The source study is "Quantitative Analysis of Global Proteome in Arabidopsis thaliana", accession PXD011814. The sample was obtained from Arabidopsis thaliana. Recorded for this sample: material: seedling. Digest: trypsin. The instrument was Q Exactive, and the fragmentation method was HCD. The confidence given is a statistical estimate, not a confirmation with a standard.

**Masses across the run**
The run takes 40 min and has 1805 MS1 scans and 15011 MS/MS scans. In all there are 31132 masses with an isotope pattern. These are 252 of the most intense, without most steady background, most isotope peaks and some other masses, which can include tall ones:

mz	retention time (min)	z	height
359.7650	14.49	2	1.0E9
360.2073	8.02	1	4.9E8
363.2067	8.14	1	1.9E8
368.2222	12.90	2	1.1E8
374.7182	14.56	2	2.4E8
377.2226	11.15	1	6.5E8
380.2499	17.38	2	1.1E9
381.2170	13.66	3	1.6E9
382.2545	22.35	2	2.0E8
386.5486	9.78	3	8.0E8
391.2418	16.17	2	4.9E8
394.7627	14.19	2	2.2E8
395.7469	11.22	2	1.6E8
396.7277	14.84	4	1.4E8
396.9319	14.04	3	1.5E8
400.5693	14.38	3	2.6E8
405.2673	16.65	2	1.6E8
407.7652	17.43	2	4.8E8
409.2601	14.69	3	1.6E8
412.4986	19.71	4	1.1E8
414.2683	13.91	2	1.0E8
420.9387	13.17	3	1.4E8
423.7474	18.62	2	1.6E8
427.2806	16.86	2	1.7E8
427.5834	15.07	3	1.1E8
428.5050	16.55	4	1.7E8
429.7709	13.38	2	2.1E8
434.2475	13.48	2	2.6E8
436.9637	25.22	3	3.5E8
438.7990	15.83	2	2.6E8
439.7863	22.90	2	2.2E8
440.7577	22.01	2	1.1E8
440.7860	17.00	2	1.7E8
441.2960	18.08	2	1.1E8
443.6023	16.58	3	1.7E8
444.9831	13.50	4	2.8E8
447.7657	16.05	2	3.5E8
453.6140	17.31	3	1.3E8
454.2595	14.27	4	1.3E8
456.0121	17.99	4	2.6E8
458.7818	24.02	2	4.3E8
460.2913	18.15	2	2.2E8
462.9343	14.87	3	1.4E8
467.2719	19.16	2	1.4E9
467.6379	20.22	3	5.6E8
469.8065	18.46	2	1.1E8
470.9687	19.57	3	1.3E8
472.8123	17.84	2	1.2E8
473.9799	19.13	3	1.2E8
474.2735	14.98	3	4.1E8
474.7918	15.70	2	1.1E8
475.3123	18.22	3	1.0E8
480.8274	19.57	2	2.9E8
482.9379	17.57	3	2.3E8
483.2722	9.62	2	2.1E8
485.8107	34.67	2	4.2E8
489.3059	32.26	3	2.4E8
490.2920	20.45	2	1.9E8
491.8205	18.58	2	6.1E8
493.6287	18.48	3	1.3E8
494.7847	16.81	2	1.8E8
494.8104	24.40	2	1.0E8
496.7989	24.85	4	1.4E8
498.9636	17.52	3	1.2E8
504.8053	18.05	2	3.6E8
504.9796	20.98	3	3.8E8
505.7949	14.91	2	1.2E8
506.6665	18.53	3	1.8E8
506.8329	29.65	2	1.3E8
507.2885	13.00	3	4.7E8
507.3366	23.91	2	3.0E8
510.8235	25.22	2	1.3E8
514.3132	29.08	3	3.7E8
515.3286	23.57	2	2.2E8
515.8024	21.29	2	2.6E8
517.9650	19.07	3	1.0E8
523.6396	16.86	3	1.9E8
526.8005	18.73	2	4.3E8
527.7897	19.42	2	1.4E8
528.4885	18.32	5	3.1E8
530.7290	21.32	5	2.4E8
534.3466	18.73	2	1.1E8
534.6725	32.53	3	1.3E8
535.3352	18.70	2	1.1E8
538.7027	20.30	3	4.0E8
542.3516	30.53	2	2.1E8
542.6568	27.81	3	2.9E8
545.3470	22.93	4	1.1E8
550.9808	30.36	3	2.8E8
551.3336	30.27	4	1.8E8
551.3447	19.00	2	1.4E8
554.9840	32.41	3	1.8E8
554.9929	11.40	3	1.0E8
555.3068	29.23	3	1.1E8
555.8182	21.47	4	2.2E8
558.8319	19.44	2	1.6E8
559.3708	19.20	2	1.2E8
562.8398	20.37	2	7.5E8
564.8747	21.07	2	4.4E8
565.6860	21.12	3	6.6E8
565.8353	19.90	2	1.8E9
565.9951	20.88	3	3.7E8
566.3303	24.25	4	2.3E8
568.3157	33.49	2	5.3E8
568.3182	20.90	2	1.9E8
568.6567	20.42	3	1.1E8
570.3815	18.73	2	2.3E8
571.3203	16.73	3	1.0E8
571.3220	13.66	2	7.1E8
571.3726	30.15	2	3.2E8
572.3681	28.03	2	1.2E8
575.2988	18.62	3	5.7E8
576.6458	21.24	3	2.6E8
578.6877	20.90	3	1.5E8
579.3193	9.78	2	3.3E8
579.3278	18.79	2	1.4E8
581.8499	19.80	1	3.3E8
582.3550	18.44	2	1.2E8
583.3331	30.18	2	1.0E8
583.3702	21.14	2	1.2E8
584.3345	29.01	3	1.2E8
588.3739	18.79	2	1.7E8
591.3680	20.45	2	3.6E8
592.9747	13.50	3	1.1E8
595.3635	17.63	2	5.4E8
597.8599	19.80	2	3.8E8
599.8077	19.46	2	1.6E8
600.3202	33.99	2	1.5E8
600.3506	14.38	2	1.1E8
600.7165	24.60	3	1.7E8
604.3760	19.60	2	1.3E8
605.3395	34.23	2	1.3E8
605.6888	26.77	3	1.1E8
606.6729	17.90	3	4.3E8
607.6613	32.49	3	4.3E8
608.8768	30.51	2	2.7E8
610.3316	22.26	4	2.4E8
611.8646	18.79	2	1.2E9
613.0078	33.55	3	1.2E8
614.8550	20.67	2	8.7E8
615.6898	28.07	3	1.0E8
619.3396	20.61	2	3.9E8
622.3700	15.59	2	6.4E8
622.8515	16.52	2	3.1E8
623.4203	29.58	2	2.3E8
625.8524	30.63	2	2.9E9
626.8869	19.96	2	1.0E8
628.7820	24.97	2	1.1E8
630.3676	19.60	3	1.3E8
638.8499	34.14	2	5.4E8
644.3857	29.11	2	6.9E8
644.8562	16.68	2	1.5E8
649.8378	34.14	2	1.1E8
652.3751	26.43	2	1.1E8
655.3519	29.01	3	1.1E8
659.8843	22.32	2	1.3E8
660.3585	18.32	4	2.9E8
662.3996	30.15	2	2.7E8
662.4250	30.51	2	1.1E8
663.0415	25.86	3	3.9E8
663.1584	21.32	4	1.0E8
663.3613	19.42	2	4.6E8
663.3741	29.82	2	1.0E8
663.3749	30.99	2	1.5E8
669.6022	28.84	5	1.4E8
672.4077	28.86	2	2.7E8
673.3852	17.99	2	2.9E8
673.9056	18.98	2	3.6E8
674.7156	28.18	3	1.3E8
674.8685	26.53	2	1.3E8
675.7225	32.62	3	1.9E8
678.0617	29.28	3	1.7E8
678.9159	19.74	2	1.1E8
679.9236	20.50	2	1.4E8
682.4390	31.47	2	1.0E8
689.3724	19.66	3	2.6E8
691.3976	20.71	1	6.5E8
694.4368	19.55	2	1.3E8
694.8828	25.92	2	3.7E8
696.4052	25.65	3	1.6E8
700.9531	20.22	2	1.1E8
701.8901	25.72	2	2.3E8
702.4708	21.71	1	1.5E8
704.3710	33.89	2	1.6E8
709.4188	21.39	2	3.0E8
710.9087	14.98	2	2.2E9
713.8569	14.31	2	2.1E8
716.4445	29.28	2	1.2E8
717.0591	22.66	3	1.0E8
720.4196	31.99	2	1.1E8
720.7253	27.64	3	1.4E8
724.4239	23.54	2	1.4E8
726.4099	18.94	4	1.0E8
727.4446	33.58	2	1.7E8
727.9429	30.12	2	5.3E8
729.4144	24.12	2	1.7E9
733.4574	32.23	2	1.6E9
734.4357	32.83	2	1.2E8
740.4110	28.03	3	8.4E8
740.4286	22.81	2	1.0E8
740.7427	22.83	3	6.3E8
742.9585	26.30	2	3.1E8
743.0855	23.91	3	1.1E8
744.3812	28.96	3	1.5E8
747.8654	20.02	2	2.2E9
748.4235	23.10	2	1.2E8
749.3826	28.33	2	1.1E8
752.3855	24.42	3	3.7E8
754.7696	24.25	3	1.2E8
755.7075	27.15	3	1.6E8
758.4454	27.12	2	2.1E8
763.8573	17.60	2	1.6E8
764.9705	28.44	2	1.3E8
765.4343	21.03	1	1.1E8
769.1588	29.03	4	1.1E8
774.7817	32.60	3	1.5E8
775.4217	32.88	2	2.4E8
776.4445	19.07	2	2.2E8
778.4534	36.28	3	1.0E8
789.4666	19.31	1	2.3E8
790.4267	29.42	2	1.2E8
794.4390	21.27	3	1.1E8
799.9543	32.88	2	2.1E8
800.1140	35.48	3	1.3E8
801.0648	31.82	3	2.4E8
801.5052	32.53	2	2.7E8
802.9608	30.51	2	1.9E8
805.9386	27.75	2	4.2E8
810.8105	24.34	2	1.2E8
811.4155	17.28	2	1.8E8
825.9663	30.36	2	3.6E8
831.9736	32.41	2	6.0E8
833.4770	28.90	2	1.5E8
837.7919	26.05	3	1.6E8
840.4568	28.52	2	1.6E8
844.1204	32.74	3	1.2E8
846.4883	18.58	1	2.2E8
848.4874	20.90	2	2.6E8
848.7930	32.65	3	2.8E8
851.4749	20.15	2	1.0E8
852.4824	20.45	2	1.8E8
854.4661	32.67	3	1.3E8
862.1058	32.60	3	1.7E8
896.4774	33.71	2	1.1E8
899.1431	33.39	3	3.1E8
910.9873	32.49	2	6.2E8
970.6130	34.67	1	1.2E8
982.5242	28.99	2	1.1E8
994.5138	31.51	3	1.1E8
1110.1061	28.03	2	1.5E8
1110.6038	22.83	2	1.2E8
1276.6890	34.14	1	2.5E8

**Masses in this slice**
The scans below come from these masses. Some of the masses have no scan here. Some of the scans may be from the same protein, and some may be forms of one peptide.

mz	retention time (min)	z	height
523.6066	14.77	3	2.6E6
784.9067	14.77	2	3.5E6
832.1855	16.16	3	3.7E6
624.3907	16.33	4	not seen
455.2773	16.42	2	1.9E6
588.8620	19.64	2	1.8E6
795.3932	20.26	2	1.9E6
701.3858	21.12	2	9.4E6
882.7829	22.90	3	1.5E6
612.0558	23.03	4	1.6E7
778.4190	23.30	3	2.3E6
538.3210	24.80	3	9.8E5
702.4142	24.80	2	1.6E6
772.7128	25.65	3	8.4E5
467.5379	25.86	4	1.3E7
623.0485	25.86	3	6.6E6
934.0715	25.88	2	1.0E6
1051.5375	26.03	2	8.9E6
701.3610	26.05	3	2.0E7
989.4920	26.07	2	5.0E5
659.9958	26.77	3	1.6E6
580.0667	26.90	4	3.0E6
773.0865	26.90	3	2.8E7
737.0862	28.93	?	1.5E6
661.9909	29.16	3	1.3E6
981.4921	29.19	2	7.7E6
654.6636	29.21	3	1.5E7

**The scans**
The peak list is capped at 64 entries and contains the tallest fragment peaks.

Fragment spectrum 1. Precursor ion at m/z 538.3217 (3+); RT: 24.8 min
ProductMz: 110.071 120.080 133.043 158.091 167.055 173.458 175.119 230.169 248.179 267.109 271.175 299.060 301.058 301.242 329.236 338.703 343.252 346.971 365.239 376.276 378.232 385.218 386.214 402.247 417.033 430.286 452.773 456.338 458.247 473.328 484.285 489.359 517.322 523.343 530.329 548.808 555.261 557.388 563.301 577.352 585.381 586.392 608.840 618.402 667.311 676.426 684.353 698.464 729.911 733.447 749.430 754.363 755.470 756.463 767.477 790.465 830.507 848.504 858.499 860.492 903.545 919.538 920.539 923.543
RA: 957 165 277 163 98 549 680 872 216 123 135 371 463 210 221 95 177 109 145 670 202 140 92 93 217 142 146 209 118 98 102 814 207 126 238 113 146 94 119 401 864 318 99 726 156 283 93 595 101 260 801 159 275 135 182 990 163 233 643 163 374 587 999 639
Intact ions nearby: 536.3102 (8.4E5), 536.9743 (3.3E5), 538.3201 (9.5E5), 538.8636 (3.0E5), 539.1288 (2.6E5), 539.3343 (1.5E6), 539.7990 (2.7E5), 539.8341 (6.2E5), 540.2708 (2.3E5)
Peaks accounted for:
ion	m/z
y1+ +K[TMT6plex]	376.276
y2+ +L	489.359
y3+ +E	618.402
y4++ +H	378.232
y5++ +C[Carbamidomethyl]	458.247
b1+ +[TMT6plex]-I	343.252
b2+ +I	456.338
b3+ +E	585.381
b4+ +I	698.464
b5+ +C[Carbamidomethyl]	858.499
a3+	557.388
H immonium	110.071
C(cam) immonium	133.043
tag ion	230.169
Proposed peptides:
1. [TMT6plex]-IIEIC[Carbamidomethyl]HELK[TMT6plex] [0.99]

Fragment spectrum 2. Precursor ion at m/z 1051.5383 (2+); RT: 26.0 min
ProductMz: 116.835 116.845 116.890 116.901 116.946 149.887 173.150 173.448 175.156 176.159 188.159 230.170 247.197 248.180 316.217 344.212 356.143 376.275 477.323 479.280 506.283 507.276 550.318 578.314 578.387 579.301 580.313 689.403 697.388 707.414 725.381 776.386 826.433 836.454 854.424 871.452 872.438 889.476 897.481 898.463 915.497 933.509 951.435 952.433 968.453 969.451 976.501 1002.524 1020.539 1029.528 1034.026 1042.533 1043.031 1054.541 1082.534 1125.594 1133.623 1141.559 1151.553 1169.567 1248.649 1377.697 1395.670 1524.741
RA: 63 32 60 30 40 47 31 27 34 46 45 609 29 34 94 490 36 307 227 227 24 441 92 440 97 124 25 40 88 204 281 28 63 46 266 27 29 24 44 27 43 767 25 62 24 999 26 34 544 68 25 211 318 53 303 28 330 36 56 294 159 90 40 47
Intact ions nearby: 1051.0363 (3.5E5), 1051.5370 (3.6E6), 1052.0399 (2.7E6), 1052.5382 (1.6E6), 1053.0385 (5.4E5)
Peaks accounted for:
ion	m/z
y1+ +K[TMT6plex]	376.275
y2+ +T	477.323
y4+ +ET	707.414
y5+ +E	836.454
y6+ +P	933.509
y7+ +S	1020.539
y8+ +I	1133.623
y9+ +D	1248.649
y10+ +E	1377.697
b1+ +[TMT6plex]-N	344.212
b2+ +Y	507.276
b3+ +A	578.314
b4+ +F	725.381
b5+ +E	854.424
b6+ +D	969.451
b7+ +I	1082.534
b8+ +S	1169.567
b10+ +PE	1395.670
y4-H2O+	689.403
y6-H2O+	915.497
y7-H2O+	1002.524
b6-H2O+	951.435
b8-H2O+	1151.553
a1+	316.217
a2+	479.280
a3+	550.318
a4+	697.388
a5+	826.433
a7+	1054.541
parent-H2O++	1042.533
parent-NH3++	1043.031
int. PEE	356.143
tag ion	230.170
Proposed peptides:
1. [TMT6plex]-NYAFEDISPEETTK[TMT6plex] [0.99]

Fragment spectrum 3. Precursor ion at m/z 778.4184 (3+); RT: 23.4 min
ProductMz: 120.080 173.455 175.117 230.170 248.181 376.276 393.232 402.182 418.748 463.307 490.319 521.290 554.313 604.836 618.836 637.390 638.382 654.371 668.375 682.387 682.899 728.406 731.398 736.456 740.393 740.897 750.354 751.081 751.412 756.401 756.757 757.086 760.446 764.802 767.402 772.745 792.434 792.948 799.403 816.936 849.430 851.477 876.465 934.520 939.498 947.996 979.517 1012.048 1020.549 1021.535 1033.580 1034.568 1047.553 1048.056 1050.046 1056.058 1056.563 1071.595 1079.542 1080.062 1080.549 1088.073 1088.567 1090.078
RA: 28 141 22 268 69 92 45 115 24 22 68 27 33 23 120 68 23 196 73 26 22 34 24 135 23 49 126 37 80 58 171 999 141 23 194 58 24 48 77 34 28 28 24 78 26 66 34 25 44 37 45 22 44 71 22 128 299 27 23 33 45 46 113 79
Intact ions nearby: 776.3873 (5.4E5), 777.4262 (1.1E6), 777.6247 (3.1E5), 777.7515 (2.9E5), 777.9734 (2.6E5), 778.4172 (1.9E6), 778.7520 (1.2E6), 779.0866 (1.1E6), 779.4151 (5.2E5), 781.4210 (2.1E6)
Peaks accounted for:
ion	m/z
y1+ +K[TMT6plex]	376.276
y2+ +N	490.319
y3+ +F	637.390
y4+ +V	736.456
y5+ +D	851.477
y9++	792.434
b1+ +[TMT6plex]-Y	393.232
b2+ +Q	521.290
b4+ +ND	750.354
b5++ +K[TMT6plex]	554.313
b6++ +E	618.836
b7++ +V	668.375
b9++ +M[Oxidation]D	799.403
y6-CH4SO+	934.520
y7-NH3+	1080.549
y9-CH4SO++	760.446
parent-CH4SO+++	757.086
parent-NH3+++	772.745
F immonium	120.080
tag ion	230.170
Proposed peptides:
1. [TMT6plex]-YQNDK[TMT6plex]EVM[Oxidation]DVFNK[TMT6plex] [0.99]

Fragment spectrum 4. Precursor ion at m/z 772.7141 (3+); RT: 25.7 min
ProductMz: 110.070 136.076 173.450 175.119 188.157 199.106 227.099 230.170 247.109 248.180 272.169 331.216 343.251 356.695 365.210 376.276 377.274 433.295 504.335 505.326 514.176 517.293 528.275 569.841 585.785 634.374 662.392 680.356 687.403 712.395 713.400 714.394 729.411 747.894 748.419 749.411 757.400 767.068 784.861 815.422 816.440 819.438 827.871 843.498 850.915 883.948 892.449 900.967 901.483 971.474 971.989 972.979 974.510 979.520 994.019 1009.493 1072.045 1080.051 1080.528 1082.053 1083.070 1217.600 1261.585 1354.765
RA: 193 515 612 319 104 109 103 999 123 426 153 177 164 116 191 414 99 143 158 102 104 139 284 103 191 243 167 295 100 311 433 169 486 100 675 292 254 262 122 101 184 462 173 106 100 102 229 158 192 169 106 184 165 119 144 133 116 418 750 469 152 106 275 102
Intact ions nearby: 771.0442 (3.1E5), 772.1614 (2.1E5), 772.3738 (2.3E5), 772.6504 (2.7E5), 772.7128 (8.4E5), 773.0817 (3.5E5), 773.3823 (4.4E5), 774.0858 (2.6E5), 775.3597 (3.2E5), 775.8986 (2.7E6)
Peaks accounted for:
ion	m/z
y1+ +R	175.119
y2+ +P	272.169
y6+	729.411
y6++	365.210
y8++ +YY	528.275
y9++ +D	585.785
y13++	784.861
b1+ +[TMT6plex]-L	343.251
b3+ +YQ	634.374
b4+ +N	748.419
b6+ +PE	974.510
b9+ +GDD	1261.585
y6-NH3+	712.395
y6-NH3++	356.695
int. PEGDD	514.176
Y immonium	136.076
tag ion	230.170
Proposed peptides:
1. [TMT6plex]-LYQNPEGDDYYPFGRPR [0.99]

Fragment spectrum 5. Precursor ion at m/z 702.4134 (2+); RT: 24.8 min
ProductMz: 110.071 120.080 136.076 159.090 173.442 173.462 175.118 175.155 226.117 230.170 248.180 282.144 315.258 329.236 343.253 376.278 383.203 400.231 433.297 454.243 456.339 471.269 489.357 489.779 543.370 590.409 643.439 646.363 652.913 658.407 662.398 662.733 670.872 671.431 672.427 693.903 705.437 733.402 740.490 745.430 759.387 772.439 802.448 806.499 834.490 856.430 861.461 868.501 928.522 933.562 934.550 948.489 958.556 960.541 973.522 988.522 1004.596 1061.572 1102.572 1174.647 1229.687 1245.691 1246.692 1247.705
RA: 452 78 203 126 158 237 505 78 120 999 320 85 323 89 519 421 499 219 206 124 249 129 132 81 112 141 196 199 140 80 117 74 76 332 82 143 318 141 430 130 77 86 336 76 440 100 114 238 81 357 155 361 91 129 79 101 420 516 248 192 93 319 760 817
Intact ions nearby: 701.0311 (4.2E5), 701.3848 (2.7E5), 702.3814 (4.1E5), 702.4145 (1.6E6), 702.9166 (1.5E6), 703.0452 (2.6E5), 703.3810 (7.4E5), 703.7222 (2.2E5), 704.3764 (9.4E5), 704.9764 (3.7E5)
Peaks accounted for:
ion	m/z
y1+ +R	175.118
y3+ +PQ	400.231
y4+ +A	471.269
y6+ +YV	733.402
y7+ +Q	861.461
y8+ +S	948.489
y9+ +L	1061.572
b1+ +[TMT6plex]-L	343.253
b2+ +L	456.339
b3+ +S	543.370
b4+ +Q	671.431
b5+ +Y	834.490
b6+ +V	933.562
b7+ +A	1004.596
y3-NH3+	383.203
y4-NH3+	454.243
a1+	315.258
a5+	806.499
parent-NH3++	693.903
Y immonium	136.076
tag ion	230.170
Proposed peptides:
1. [TMT6plex]-LLSQYVAPQR [0.99]
Looks chimeric with: [TMT6plex]-LSSEVGWNHYDTIK[TMT6plex] (3+), giving y1+ 376.278, y2+ 489.357, y3+ 590.409, b4+ 646.363, y4+ 705.437, b5+ 745.430, b6+ 802.448, y5+ 868.501, b8+ 1102.572

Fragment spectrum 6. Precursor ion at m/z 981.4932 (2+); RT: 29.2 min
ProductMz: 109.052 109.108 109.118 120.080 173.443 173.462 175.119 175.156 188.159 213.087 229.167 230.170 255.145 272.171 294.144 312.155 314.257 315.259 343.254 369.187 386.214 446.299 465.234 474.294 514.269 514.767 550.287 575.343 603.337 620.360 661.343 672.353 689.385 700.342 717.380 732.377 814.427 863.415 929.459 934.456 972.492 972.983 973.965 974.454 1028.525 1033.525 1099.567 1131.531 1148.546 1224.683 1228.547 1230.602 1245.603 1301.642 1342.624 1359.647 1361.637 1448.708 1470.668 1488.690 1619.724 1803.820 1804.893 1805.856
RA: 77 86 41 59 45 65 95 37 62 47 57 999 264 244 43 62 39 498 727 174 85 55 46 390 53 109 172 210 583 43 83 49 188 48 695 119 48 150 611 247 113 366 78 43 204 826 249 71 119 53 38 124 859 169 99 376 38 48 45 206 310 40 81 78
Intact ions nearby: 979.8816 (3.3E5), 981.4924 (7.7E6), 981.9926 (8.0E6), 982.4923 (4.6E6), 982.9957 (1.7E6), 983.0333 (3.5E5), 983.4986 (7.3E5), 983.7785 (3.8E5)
Peaks accounted for:
ion	m/z
y1+ +R	175.119
y2+ +P	272.171
y3+ +N	386.214
y4+ +Q	514.269
y5+ +F	661.343
y6+ +A	732.377
y7+ +M	863.415
y8+ +A	934.456
y9+ +V	1033.525
y10+ +D	1148.546
y11+ +P	1245.603
y12+ +N	1359.647
y13+ +E	1488.690
y14+ +M	1619.724
b1+ +[TMT6plex]-I	343.254
b2+ +M	474.294
b3+ +E	603.337
b4+ +N	717.380
b5+ +P	814.427
b6+ +D	929.459
b7+ +V	1028.525
b8+ +A	1099.567
b9+ +M	1230.602
b10+ +A	1301.642
b11+ +F	1448.708
y2-NH3+	255.145
y3-NH3+	369.187
y10-NH3+	1131.531
y12-NH3+	1342.624
y13-H2O+	1470.668
a1+	315.259
a2+	446.299
a3+	575.343
a4+	689.385
parent-H2O++	972.492
parent-NH3++	972.983
int. PD	213.087
int. PDV	312.155
F immonium	120.080
tag ion	230.170
Proposed peptides:
1. [TMT6plex]-IMENPDVAMAFQNPR [0.99]

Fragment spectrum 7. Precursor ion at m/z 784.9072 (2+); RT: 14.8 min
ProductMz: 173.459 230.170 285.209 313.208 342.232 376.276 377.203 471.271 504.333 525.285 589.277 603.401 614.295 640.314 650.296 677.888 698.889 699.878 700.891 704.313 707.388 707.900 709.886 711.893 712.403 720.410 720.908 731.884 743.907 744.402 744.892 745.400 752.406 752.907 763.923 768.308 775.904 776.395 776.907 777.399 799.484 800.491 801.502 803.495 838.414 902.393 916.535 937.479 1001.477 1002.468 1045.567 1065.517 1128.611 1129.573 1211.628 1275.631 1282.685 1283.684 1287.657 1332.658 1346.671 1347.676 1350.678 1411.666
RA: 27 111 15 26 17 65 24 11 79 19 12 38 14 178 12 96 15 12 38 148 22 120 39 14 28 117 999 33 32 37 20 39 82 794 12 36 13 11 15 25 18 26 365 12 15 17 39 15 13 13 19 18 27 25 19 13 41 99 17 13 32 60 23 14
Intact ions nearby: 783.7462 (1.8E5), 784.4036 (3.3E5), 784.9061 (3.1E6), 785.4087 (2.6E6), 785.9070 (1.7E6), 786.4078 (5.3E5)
Peaks accounted for:
ion	m/z
y1+ +K[TMT6plex]	376.276
y2+ +Q	504.333
y3+ +V	603.401
y5+ +PT	801.502
y6+ +D	916.535
y7+ +E	1045.567
b1+ +[TMT6plex]-M[Oxidation]	377.203
b4+ +M[Oxidation]ED	768.308
y8-CH4SO+	1128.611
b4-CH4SO+	704.313
b7-CH4SO+	1001.477
parent-CH4SO++	752.907
parent-H2O++	775.904
parent-NH3++	776.395
tag ion	230.170
Proposed peptides:
1. [TMT6plex]-M[Oxidation]M[Oxidation]EDPTVQK[TMT6plex] [0.99]

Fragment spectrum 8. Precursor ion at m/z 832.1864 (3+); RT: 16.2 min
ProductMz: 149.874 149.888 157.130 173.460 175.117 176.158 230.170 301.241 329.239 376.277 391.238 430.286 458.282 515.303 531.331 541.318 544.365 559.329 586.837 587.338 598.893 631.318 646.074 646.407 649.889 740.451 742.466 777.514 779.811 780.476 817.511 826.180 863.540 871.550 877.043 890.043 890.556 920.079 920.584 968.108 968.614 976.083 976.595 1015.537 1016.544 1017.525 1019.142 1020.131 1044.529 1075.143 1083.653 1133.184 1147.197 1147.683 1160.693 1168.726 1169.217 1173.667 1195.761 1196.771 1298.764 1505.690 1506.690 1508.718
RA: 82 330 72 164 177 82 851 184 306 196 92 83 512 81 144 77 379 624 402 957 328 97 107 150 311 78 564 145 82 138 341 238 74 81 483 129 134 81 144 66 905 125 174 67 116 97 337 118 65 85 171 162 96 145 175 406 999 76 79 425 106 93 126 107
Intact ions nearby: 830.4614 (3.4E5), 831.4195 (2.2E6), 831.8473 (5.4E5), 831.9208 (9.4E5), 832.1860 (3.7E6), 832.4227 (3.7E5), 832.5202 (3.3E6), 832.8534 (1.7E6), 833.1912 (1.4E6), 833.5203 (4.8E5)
Peaks accounted for:
ion	m/z
y1+ +K[TMT6plex]	376.277
y3+ +PA	544.365
y5+ +PT	742.466
y7+ +PK[TMT6plex]	1196.771
y7++	598.893
y8++ +K[TMT6plex]	777.514
y10++ +ST	871.550
y11++ +P	920.079
y12++ +P	968.614
y12+++	646.074
y13++ +T	1019.142
y14++ +E	1083.653
b1+ +[TMT6plex]-V	329.239
b2+ +E	458.282
b3+ +T	559.329
b8+	1298.764
b8++	649.889
b10++ +PK[TMT6plex]	877.043
b12++ +PT	976.083
y14-NH3++	1075.143
b3-H2O+	541.318
a1+	301.241
a2+	430.286
a3+	531.331
parent-H2O+++	826.180
int. PPSTK[TMT6plex]	740.451
tag ion	230.170
y12+++ isotope	646.407
y11++ isotope	920.584
Proposed peptides:
1. [TMT6plex]-VETPPSTK[TMT6plex]PK[TMT6plex]PTPAK[TMT6plex] [0.99]

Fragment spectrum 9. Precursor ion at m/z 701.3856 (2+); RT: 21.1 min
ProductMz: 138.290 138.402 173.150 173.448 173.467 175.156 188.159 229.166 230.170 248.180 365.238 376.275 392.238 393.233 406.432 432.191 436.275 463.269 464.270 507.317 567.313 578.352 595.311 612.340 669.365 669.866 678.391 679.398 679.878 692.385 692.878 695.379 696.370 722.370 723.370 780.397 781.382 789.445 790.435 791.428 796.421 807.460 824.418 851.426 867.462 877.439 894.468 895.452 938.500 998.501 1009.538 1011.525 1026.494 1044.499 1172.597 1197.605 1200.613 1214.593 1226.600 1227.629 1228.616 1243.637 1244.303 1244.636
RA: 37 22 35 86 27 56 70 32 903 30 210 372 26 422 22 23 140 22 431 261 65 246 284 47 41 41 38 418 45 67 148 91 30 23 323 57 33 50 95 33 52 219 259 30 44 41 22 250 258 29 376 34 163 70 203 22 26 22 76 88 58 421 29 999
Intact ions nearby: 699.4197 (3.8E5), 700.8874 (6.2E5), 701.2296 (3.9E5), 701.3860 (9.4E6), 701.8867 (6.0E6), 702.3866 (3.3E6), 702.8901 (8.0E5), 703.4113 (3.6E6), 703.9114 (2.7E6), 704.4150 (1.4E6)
Peaks accounted for:
ion	m/z
y1+ +K[TMT6plex]	376.275
y2+ +M	507.317
y3+ +A	578.352
y4+ +T	679.398
y5+ +Q	807.460
y6+ +M	938.500
y7+ +A	1009.538
b1+ +[TMT6plex]-Y	393.233
b2+ +A	464.270
b3+ +M	595.311
b4+ +Q	723.370
b5+ +T	824.418
b6+ +A	895.452
b7+ +M	1026.494
y5-H2O+	789.445
y5-NH3+	790.435
b6-H2O+	877.439
a1+	365.238
a2+	436.275
a3+	567.313
a4+	695.379
a5+	796.421
a6+	867.462
a7+	998.501
parent-H2O++	692.385
parent-NH3++	692.878
int. AMQT	432.191
tag ion	230.170
Proposed peptides:
1. [TMT6plex]-YAMQTAMK[TMT6plex] [0.99]

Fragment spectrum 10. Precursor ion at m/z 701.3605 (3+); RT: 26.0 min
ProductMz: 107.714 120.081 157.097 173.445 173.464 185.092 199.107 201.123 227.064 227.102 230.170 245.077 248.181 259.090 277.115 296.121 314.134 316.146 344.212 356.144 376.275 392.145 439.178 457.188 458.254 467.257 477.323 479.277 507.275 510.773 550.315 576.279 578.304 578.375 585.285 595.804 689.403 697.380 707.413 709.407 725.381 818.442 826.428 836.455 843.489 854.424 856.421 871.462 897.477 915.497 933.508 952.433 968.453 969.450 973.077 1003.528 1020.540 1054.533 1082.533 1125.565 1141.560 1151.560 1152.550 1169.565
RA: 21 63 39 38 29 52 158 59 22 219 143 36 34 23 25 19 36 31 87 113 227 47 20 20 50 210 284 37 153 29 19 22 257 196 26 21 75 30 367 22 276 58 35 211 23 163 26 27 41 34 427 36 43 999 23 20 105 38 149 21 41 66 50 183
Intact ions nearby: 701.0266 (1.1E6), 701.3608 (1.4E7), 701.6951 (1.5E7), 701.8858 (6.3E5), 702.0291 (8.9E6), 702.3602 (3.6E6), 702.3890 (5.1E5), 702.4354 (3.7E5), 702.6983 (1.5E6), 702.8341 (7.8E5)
The same neutral mass as scan 2, in a different charge state and at about the same time. The peaks in common include that scan's b7+, b8+, y1+, y2+, y4+, y5+, y6+ and y7+.
Peaks accounted for:
ion	m/z
y1+ +K[TMT6plex]	376.275
y2+ +T	477.323
y3+ +T	578.375
y4+ +E	707.413
y5+ +E	836.455
y6+ +P	933.508
y6++	467.257
y7+ +S	1020.540
y7++	510.773
b1+ +[TMT6plex]-N	344.212
b2+ +Y	507.275
b4+ +AF	725.381
b5+ +E	854.424
b6+ +D	969.450
b7+ +I	1082.533
b8+ +S	1169.565
y4-H2O+	689.403
y5-H2O+	818.442
y6-H2O+	915.497
y6-H2O++	458.254
b8-H2O+	1151.560
a2+	479.277
a3+	550.315
a5+	826.428
a7+	1054.533
int. SP-CO	157.097
int. SP	185.092
int. PE-CO	199.107
int. IS	201.123
int. ED-H2O	227.064
int. PE	227.102
int. ED	245.077
int. EE	259.090
int. FE	277.115
int. SPE-H2O	296.121
int. SPE	314.134
int. PEE	356.144
int. FED	392.145
F immonium	120.081
tag ion	230.170
Proposed peptides:
1. [TMT6plex]-NYAFEDISPEETTK[TMT6plex] [0.99]

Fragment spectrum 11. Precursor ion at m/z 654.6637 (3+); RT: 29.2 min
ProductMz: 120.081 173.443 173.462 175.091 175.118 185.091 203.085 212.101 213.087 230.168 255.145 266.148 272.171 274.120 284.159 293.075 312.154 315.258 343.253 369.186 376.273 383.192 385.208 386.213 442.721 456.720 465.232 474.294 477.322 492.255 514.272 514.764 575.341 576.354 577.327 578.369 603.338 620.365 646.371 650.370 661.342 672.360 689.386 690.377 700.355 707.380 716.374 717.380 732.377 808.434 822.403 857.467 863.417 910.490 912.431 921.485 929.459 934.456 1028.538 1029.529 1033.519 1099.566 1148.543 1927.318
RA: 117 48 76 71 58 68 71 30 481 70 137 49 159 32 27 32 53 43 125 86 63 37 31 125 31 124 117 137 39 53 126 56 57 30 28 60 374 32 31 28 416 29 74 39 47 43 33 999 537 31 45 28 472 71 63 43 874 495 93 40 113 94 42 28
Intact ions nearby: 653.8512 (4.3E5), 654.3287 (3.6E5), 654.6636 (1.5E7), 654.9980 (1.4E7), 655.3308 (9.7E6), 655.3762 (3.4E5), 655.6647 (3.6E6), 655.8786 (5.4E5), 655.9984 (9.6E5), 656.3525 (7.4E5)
The same neutral mass as scan 6, in a different charge state and at about the same time. Shared peaks include that scan's y3+, y4+, y5+, y6+, y7+, y8+, y9+ and y10+.
Peaks accounted for:
ion	m/z
y1+ +R	175.118
y2+ +P	272.171
y3+ +N	386.213
y4+ +Q	514.272
y5+ +F	661.342
y6+ +A	732.377
y7+ +M	863.417
y8+ +A	934.456
y9+ +V	1033.519
y10+ +D	1148.543
b1+ +[TMT6plex]-I	343.253
b2+ +M	474.294
b3+ +E	603.338
b4+ +N	717.380
b6+ +PD	929.459
b7+ +V	1028.538
b8+ +A	1099.566
y2-NH3+	255.145
y3-NH3+	369.186
b4-NH3+	700.355
b6-NH3+	912.431
a1+	315.258
a3+	575.341
a4+	689.386
int. AM-CO	175.091
int. PD-CO	185.091
int. AM	203.085
int. NP	212.101
int. PD	213.087
int. AMA	274.120
int. PDV	312.154
int. PDVA	383.192
F immonium	120.081
tag ion	230.168
Proposed peptides:
1. [TMT6plex]-IMENPDVAMAFQNPR [0.99]

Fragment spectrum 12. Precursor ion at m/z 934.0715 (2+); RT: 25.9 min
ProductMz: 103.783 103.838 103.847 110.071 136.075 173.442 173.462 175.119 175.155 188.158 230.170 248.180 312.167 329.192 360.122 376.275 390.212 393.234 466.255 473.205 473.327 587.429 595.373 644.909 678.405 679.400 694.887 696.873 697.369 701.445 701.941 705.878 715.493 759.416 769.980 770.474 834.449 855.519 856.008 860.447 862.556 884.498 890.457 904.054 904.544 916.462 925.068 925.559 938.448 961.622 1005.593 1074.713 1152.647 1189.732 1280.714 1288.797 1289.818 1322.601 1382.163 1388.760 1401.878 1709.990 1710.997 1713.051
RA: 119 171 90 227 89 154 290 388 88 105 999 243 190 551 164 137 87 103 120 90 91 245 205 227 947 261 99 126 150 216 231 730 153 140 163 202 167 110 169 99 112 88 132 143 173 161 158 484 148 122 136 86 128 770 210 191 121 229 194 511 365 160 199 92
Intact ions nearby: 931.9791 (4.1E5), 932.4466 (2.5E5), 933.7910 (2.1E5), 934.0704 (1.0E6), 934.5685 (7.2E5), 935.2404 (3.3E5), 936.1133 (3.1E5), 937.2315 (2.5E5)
Peaks accounted for:
ion	m/z
y1+ +R	175.119
y3+ +PG	329.192
y4+ +H	466.255
y6+ +VL	678.405
y9+ +VID	1005.593
y10+ +F	1152.647
y11+ +Q	1280.714
b1+ +[TMT6plex]-K[TMT6plex]	587.429
b2+ +Q	715.493
b3+ +F	862.556
b4+ +V	961.622
b5+ +I	1074.713
b6+ +D	1189.732
b6++	595.373
b7+ +V	1288.797
b7++	644.909
b8+ +L	1401.878
b8++	701.445
b9++ +H	769.980
y3-NH3+	312.167
parent-H2O++	925.068
parent-NH3++	925.559
H immonium	110.071
tag ion	230.170
b8++ isotope	701.941
b9++ isotope	770.474
Proposed peptides:
1. [TMT6plex]-K[TMT6plex]QFVIDVLHPGR [0.99]

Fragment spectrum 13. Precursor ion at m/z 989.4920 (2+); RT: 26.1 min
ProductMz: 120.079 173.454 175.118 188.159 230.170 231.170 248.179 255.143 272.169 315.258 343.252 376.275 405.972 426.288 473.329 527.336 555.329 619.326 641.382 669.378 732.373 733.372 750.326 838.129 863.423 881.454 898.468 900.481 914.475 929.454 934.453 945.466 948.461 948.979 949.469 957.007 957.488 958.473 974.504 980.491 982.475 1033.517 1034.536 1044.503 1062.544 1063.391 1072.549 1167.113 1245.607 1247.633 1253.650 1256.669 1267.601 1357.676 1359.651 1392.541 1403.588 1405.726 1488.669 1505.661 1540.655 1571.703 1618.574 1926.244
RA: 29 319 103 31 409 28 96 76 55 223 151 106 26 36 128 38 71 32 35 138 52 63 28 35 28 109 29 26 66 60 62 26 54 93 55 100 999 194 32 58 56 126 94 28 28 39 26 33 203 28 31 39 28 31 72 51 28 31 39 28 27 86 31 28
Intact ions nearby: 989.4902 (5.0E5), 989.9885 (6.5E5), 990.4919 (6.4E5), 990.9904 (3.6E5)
Relative to scan 6, the neutral mass is about 16.00 Da heavier. Recurring here: scan 6's y2+, y6+, y7+, y8+, y9+, y11+, y12+ and y13+. Moved by the same mass: scan 6's b3+ to 619.326, b4+ to 733.372, b6+ to 945.466, b7+ to 1044.503.
Peaks accounted for:
ion	m/z
y1+ +R	175.118
y2+ +P	272.169
y6+	732.373
y7+ +M	863.423
y8+ +A	934.453
y9+ +V	1033.517
y11+ +PD	1245.607
y12+ +N	1359.651
y13+ +E	1488.669
b1+ +[TMT6plex]-I	343.252
b3+ +M[Oxidation]E	619.326
b4+ +N	733.372
b6+ +PD	945.466
b7+ +V	1044.503
y2-NH3+	255.143
b2-CH4SO+	426.288
b3-CH4SO+	555.329
b6-CH4SO+	881.454
a1+	315.258
parent-CH4SO++	957.488
parent-H2O++	980.491
F immonium	120.079
tag ion	230.170
Proposed peptides:
1. [TMT6plex]-IM[Oxidation]ENPDVAMAFQNPR [0.99]

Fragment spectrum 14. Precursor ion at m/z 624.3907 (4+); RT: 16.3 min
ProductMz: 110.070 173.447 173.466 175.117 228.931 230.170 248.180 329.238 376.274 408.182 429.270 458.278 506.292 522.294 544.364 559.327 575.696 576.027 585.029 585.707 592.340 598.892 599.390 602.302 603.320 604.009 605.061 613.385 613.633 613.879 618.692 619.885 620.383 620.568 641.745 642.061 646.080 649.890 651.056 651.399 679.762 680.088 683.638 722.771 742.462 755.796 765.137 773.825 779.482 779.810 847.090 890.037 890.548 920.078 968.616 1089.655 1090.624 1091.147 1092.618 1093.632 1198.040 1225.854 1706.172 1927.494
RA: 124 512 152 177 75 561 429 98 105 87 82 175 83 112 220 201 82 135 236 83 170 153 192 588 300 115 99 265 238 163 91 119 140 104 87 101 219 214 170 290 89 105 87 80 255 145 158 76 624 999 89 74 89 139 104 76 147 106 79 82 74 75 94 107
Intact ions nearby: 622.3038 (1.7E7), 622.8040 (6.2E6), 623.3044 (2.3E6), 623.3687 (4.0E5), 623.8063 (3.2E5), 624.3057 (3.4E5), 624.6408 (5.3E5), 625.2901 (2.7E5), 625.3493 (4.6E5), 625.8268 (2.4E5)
Same neutral mass as scan 8, in a different charge state and at about the same time. Shared peaks include scan 8's b8++, y1+, y3+, y5+, y7++, y11++, y12++ and y12+++.
Peaks accounted for:
ion	m/z
y1+ +K[TMT6plex]	376.274
y3+ +PA	544.364
y5+ +PT	742.462
y7++ +PK[TMT6plex]	598.892
y11++	920.078
y12++ +P	968.616
y12+++	646.080
y13+++ +T	679.762
y14+++ +E	722.771
b1+ +[TMT6plex]-V	329.238
b2+ +E	458.278
b3+ +T	559.327
b8++	649.890
b10+++ +PK[TMT6plex]	585.029
b12+++ +PT	651.056
parent-H2O++++	619.885
tag ion	230.170
y7++ isotope	599.390
Proposed peptides:
1. [TMT6plex]-VETPPSTK[TMT6plex]PK[TMT6plex]PTPAK[TMT6plex] [0.99]

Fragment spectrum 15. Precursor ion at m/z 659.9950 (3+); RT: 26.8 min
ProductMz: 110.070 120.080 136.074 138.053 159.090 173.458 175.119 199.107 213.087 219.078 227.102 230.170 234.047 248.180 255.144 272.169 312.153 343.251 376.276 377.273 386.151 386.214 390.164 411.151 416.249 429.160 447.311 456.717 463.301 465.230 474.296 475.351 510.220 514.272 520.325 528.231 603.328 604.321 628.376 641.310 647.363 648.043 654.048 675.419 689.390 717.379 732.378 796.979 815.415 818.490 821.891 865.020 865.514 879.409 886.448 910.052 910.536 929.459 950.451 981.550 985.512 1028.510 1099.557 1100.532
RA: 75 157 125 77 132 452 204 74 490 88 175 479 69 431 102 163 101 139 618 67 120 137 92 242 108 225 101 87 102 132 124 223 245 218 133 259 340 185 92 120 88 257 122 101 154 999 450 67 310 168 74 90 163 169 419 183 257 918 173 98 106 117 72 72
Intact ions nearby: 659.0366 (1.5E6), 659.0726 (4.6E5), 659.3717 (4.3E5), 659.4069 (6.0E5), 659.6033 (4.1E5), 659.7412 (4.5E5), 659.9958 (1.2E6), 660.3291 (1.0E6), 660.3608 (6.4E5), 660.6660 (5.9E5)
Same neutral mass as scan 13, in a different charge state. A modification may sit on another residue here, which would move the fragments between the two sites. The peaks in common include scan 13's b1+, y1+, y2+ and y6+.
Peaks accounted for:
ion	m/z
y1+ +R	175.119
y2+ +P	272.169
y3+ +N	386.214
y4+ +Q	514.272
y6+ +AF	732.378
y7+ +M[Oxidation]	879.409
y8+ +A	950.451
b1+ +[TMT6plex]-I	343.251
b2+ +M	474.296
b3+ +E	603.328
b4+ +N	717.379
b6+ +PD	929.459
b7+ +V	1028.510
b8+ +A	1099.557
y2-NH3+	255.144
y7-CH4SO+	815.415
y8-CH4SO+	886.448
y9-CH4SO+	985.512
int. PDV	312.153
F immonium	120.080
tag ion	230.170
Proposed peptides:
1. [TMT6plex]-IMENPDVAM[Oxidation]AFQNPR [0.99]

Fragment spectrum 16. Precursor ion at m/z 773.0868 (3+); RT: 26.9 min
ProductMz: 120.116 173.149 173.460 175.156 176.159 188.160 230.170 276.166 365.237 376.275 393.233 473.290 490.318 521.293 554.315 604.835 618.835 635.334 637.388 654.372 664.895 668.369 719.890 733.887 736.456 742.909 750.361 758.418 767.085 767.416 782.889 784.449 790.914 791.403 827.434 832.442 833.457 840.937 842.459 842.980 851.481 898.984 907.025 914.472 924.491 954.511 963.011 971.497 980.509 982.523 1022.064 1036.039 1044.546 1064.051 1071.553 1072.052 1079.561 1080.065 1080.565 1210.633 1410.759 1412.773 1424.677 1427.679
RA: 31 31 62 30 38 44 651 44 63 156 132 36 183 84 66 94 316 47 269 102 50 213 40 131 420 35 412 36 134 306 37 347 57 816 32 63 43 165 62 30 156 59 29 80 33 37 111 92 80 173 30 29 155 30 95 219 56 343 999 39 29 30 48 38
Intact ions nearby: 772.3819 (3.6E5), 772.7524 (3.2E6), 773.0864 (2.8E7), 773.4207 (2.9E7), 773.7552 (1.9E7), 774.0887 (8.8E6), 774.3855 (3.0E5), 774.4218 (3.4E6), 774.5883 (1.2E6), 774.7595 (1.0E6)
Against scan 3, the neutral mass is about 15.99 Da lighter. The peaks in common include scan 3's b5++, b6++, b7++, y1+, y2+, y3+, y4+ and y5+. Shifted by that mass, divided by the ion's charge: that scan's b9++ to 791.403, y9++ to 784.449.
Peaks accounted for:
ion	m/z
y1+ +K[TMT6plex]	376.275
y2+ +N	490.318
y3+ +F	637.388
y4+ +V	736.456
y5+ +D	851.481
y6+ +M	982.523
y8+ +EV	1210.633
y9++ +K[TMT6plex]	784.449
y11++ +ND	898.984
y12++ +Q	963.011
b1+ +[TMT6plex]-Y	393.233
b2+ +Q	521.293
b3+ +N	635.334
b4+ +D	750.361
b5++ +K[TMT6plex]	554.315
b6++ +E	618.835
b7++ +V	668.369
b8++ +M	733.887
b9++ +D	791.403
b10++ +V	840.937
b11++ +F	914.472
b12++ +N	971.497
y2-NH3+	473.290
b9-NH3++	782.889
a1+	365.237
parent-H2O+++	767.085
parent-NH3+++	767.416
tag ion	230.170
Proposed peptides:
1. [TMT6plex]-YQNDK[TMT6plex]EVMDVFNK[TMT6plex] [0.99]

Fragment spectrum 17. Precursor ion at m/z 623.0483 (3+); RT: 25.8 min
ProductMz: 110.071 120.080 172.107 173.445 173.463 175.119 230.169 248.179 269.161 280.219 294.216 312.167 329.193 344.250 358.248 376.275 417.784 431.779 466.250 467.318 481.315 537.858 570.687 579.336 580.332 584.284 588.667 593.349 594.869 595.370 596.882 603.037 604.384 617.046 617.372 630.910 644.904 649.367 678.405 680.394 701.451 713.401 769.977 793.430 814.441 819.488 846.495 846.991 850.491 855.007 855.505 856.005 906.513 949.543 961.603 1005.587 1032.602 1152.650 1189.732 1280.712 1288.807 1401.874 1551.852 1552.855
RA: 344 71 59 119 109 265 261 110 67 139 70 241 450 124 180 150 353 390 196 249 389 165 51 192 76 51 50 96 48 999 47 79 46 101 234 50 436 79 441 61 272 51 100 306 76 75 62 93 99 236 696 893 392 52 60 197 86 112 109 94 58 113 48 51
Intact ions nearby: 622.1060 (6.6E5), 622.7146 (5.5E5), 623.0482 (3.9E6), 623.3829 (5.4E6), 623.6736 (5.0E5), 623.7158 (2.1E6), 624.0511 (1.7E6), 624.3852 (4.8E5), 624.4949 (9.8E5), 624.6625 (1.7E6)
Same neutral mass as scan 12, at another charge and at about the same time. Shared peaks include scan 12's b9++, y1+, y3+, y4+, y6+, y9+, y10+ and y11+.
Peaks accounted for:
ion	m/z
y1+ +R	175.119
y3+ +PG	329.193
y4+ +H	466.250
y5+ +L	579.336
y6+ +V	678.405
y7+ +D	793.430
y8+ +I	906.513
y9+ +V	1005.587
y10+ +F	1152.650
y11+ +Q	1280.712
b1++ +[TMT6plex]-K[TMT6plex]	294.216
b2++ +Q	358.248
b3++ +F	431.779
b4++ +V	481.315
b5++ +I	537.858
b6+ +D	1189.732
b6++	595.370
b7+ +V	1288.807
b7++	644.904
b8+ +L	1401.874
b8++	701.451
b9++ +H	769.977
y3-NH3+	312.167
parent-H2O+++	617.046
parent-NH3+++	617.372
H immonium	110.071
F immonium	120.080
tag ion	230.169
Proposed peptides:
1. [TMT6plex]-K[TMT6plex]QFVIDVLHPGR [0.99]

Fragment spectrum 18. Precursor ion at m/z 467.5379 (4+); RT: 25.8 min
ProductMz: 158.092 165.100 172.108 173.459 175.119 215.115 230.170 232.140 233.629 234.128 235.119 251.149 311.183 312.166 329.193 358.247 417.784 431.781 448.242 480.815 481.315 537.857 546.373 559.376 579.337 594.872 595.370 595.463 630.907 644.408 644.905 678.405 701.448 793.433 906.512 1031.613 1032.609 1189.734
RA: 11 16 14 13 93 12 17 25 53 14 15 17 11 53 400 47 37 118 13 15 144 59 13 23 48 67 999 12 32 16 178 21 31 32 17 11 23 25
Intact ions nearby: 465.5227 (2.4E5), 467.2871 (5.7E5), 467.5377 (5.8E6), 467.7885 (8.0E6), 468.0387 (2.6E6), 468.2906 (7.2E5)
Same neutral mass as scan 17, at another charge and at about the same time. The peaks in common include scan 17's b7++, b8++, y1+, y3+, y5+, y6+, y7+ and y8+.
Peaks accounted for:
ion	m/z
y1+ +R	175.119
y2+ +G	232.140
y3+ +P	329.193
y3++	165.100
y4++ +H	233.629
y5+ +L	579.337
y6+ +V	678.405
y7+ +D	793.433
y8+ +I	906.512
b2++ +[TMT6plex]-K[TMT6plex]Q	358.247
b3++ +F	431.781
b4++ +V	481.315
b5++ +I	537.857
b6+ +D	1189.734
b6++	595.370
b7++ +V	644.905
b8++ +L	701.448
y1-NH3+	158.092
y2-NH3+	215.115
y3-H2O+	311.183
y3-NH3+	312.166
y4-H2O+	448.242
int. HP	235.119
int. LH	251.149
tag ion	230.170
y4++ isotope	234.128
Proposed peptides:
1. [TMT6plex]-K[TMT6plex]QFVIDVLHPGR [0.99]

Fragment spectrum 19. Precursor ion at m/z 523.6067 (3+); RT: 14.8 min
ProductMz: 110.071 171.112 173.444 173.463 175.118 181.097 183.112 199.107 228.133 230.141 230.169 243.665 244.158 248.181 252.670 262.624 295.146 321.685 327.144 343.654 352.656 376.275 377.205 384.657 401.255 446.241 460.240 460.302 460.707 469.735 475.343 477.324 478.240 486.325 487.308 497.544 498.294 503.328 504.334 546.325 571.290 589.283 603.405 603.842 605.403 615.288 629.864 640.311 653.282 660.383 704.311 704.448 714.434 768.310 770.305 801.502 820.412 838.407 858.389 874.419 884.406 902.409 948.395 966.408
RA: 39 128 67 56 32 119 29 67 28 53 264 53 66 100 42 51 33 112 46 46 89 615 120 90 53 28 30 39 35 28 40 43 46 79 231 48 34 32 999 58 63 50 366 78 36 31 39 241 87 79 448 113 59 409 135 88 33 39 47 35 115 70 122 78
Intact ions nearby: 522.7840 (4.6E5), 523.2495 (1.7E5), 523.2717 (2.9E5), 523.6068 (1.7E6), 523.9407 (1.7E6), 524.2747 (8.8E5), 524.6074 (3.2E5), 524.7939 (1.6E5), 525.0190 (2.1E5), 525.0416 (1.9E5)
The same neutral mass as scan 7, in a different charge state and at about the same time. The peaks in common include that scan's b1+, b4+, y1+, y2+, y3+ and y5+.
Peaks accounted for:
ion	m/z
y1+ +K[TMT6plex]	376.275
y2+ +Q	504.334
y2++	252.670
y3+ +V	603.405
y4+ +T	704.448
y5+ +P	801.502
y5++	401.255
b1+ +[TMT6plex]-M[Oxidation]	377.205
b3+ +M[Oxidation]E	653.282
b4+ +D	768.310
b6+ +PT	966.408
y2-H2O+	486.325
y2-NH3+	487.308
y2-NH3++	244.158
b2-CH4SO+	460.240
b3-CH4SO+	589.283
b4-CH4SO+	704.311
b6-CH4SO+	902.409
b6-H2O+	948.395
int. PT-CO	171.112
int. PT-H2O	181.097
int. PT	199.107
int. VQ	228.133
tag ion	230.169
Proposed peptides:
1. [TMT6plex]-M[Oxidation]M[Oxidation]EDPTVQK[TMT6plex] [0.99]

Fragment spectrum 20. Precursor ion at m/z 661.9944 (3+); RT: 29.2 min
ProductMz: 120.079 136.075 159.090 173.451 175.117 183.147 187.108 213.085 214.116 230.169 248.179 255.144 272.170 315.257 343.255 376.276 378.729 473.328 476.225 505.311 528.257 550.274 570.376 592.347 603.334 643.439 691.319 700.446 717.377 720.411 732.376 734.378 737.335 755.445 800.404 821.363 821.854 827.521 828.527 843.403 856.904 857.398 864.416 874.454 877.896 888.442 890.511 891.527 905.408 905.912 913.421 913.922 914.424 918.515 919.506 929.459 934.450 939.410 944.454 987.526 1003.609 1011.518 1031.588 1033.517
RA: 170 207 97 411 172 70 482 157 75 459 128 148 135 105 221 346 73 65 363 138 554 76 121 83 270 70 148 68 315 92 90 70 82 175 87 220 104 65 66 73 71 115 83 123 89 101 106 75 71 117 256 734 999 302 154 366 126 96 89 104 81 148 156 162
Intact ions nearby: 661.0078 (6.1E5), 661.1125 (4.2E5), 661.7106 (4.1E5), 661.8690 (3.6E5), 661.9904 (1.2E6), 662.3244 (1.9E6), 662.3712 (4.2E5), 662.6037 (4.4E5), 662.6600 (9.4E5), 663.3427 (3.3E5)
Against scan 6, this peptide measures about 21.99 Da heavier. Recurring here: that scan's b1+, b3+, b4+, y1+, y2+, y6+, y8+ and y9+.
Peaks accounted for:
ion	m/z
y1+ +R	175.117
y2+ +P	272.170
y6+	732.376
y8+ +AM	934.450
y9+ +V	1033.517
y12++ +NPD[Cation:Na]	691.319
y14++ +ME	821.363
b1+ +[TMT6plex]-I	343.255
b3+ +ME	603.334
b4+ +N	717.377
y2-NH3+	255.144
a1+	315.257
F immonium	120.079
tag ion	230.169
Proposed peptides:
1. [TMT6plex]-IMENPDVAMAFQNPR plus a sodium ion in place of a proton (+21.982 Da), site not determined [0.90]

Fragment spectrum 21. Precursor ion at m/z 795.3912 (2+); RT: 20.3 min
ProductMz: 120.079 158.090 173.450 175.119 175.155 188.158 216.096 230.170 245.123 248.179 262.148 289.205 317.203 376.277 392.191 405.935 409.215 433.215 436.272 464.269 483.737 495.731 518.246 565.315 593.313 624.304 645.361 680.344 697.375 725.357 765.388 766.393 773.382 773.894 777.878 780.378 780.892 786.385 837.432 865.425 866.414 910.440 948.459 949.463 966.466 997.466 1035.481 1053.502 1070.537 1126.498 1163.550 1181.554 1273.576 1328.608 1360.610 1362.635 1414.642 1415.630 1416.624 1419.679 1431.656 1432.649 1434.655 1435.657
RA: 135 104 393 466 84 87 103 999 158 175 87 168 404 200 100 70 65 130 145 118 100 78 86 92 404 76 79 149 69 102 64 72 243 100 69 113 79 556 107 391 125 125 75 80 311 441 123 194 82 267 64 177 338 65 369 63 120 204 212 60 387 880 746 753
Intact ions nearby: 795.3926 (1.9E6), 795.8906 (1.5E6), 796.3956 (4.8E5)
Peaks accounted for:
ion	m/z
y1+ +R	175.119
y2+ +S	262.148
y3+ +F	409.215
y5+ +SQ	624.304
y6+ +T	725.357
y8+ +NA	910.440
y9+ +S	997.466
y10+ +E	1126.498
y11+ +F	1273.576
b1+ +[TMT6plex]-S	317.203
b2+ +F	464.269
b3+ +E	593.313
b4+ +S	680.344
b6+ +NA	865.425
b7+ +T	966.466
b8+ +S	1053.502
b9+ +Q	1181.554
b10+ +F	1328.608
y1-NH3+	158.090
y2-NH3+	245.123
y3-NH3+	392.191
b7-H2O+	948.459
b7-NH3+	949.463
b8-H2O+	1035.481
b9-H2O+	1163.550
a1+	289.205
a2+	436.272
a3+	565.315
a6+	837.432
parent-H2O++	786.385
int. SQ	216.096
F immonium	120.079
tag ion	230.170
Proposed peptides:
1. [TMT6plex]-SFESNATSQFSR [0.99]

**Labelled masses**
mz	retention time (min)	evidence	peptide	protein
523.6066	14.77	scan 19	[TMT6plex]-M[Oxidation]M[Oxidation]EDPTVQK[TMT6plex]	TIC40
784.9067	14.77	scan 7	[TMT6plex]-M[Oxidation]M[Oxidation]EDPTVQK[TMT6plex]	TIC40
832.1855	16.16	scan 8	[TMT6plex]-VETPPSTK[TMT6plex]PK[TMT6plex]PTPAK[TMT6plex]	TIC40
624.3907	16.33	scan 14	[TMT6plex]-VETPPSTK[TMT6plex]PK[TMT6plex]PTPAK[TMT6plex]	TIC40
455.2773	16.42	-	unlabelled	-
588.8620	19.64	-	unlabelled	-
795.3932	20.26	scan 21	[TMT6plex]-SFESNATSQFSR	Uncharacterized protein (A0A178V8C7)
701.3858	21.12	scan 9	[TMT6plex]-YAMQTAMK[TMT6plex]	TIC40
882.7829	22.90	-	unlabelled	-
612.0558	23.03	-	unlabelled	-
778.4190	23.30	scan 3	[TMT6plex]-YQNDK[TMT6plex]EVM[Oxidation]DVFNK[TMT6plex]	TIC40
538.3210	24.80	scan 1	[TMT6plex]-IIEIC[Carbamidomethyl]HELK[TMT6plex]	NOT1
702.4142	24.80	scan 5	[TMT6plex]-LLSQYVAPQR	NOT1
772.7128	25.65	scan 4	[TMT6plex]-LYQNPEGDDYYPFGRPR	Uncharacterized protein (A0A178V8C7)
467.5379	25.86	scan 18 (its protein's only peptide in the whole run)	[TMT6plex]-K[TMT6plex]QFVIDVLHPGR	RPS24A (or a close relative) (rests on one peptide)
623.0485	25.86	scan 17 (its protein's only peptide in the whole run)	[TMT6plex]-K[TMT6plex]QFVIDVLHPGR	RPS24A (or a close relative) (rests on one peptide)
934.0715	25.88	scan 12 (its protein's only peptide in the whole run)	[TMT6plex]-K[TMT6plex]QFVIDVLHPGR	RPS24A (or a close relative) (rests on one peptide)
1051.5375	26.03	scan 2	[TMT6plex]-NYAFEDISPEETTK[TMT6plex]	TIC40
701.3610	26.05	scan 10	[TMT6plex]-NYAFEDISPEETTK[TMT6plex]	TIC40
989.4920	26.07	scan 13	[TMT6plex]-IM[Oxidation]ENPDVAMAFQNPR	TIC40
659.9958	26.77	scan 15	[TMT6plex]-IMENPDVAM[Oxidation]AFQNPR	TIC40
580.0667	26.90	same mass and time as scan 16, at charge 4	[TMT6plex]-YQNDK[TMT6plex]EVMDVFNK[TMT6plex]	TIC40
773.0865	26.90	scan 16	[TMT6plex]-YQNDK[TMT6plex]EVMDVFNK[TMT6plex]	TIC40
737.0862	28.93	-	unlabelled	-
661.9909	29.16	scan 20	[TMT6plex]-IMENPDVAMAFQNPR, carrying a sodium ion in place of a proton (+21.982 Da) at an undetermined site	TIC40
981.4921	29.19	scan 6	[TMT6plex]-IMENPDVAMAFQNPR	TIC40
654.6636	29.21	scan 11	[TMT6plex]-IMENPDVAMAFQNPR	TIC40

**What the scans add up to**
- Scans 1 and 5: 2 peptides of Transcription regulator (NOT1, F4HVV6). These scans cover residues 576-584 and 1267-1276 of its 2431 residues.
- Scans 2, 3, 6, 7, 8, 9, 10, 11, 13, 14, 15, 16, 19 and 20: 6 peptides of Protein TIC 40, chloroplastic (TIC40, Q9FMD5). These scans cover residues 132-139, 196-210, 232-245, 307-315, 393-407 and 425-437 of its 447 residues.
- Scans 4 and 21: 2 peptides of Uncharacterized protein (AXX17_At3g44550, A0A178V8C7). These scans cover residues 676-687 and 807-823 of its 2221 residues.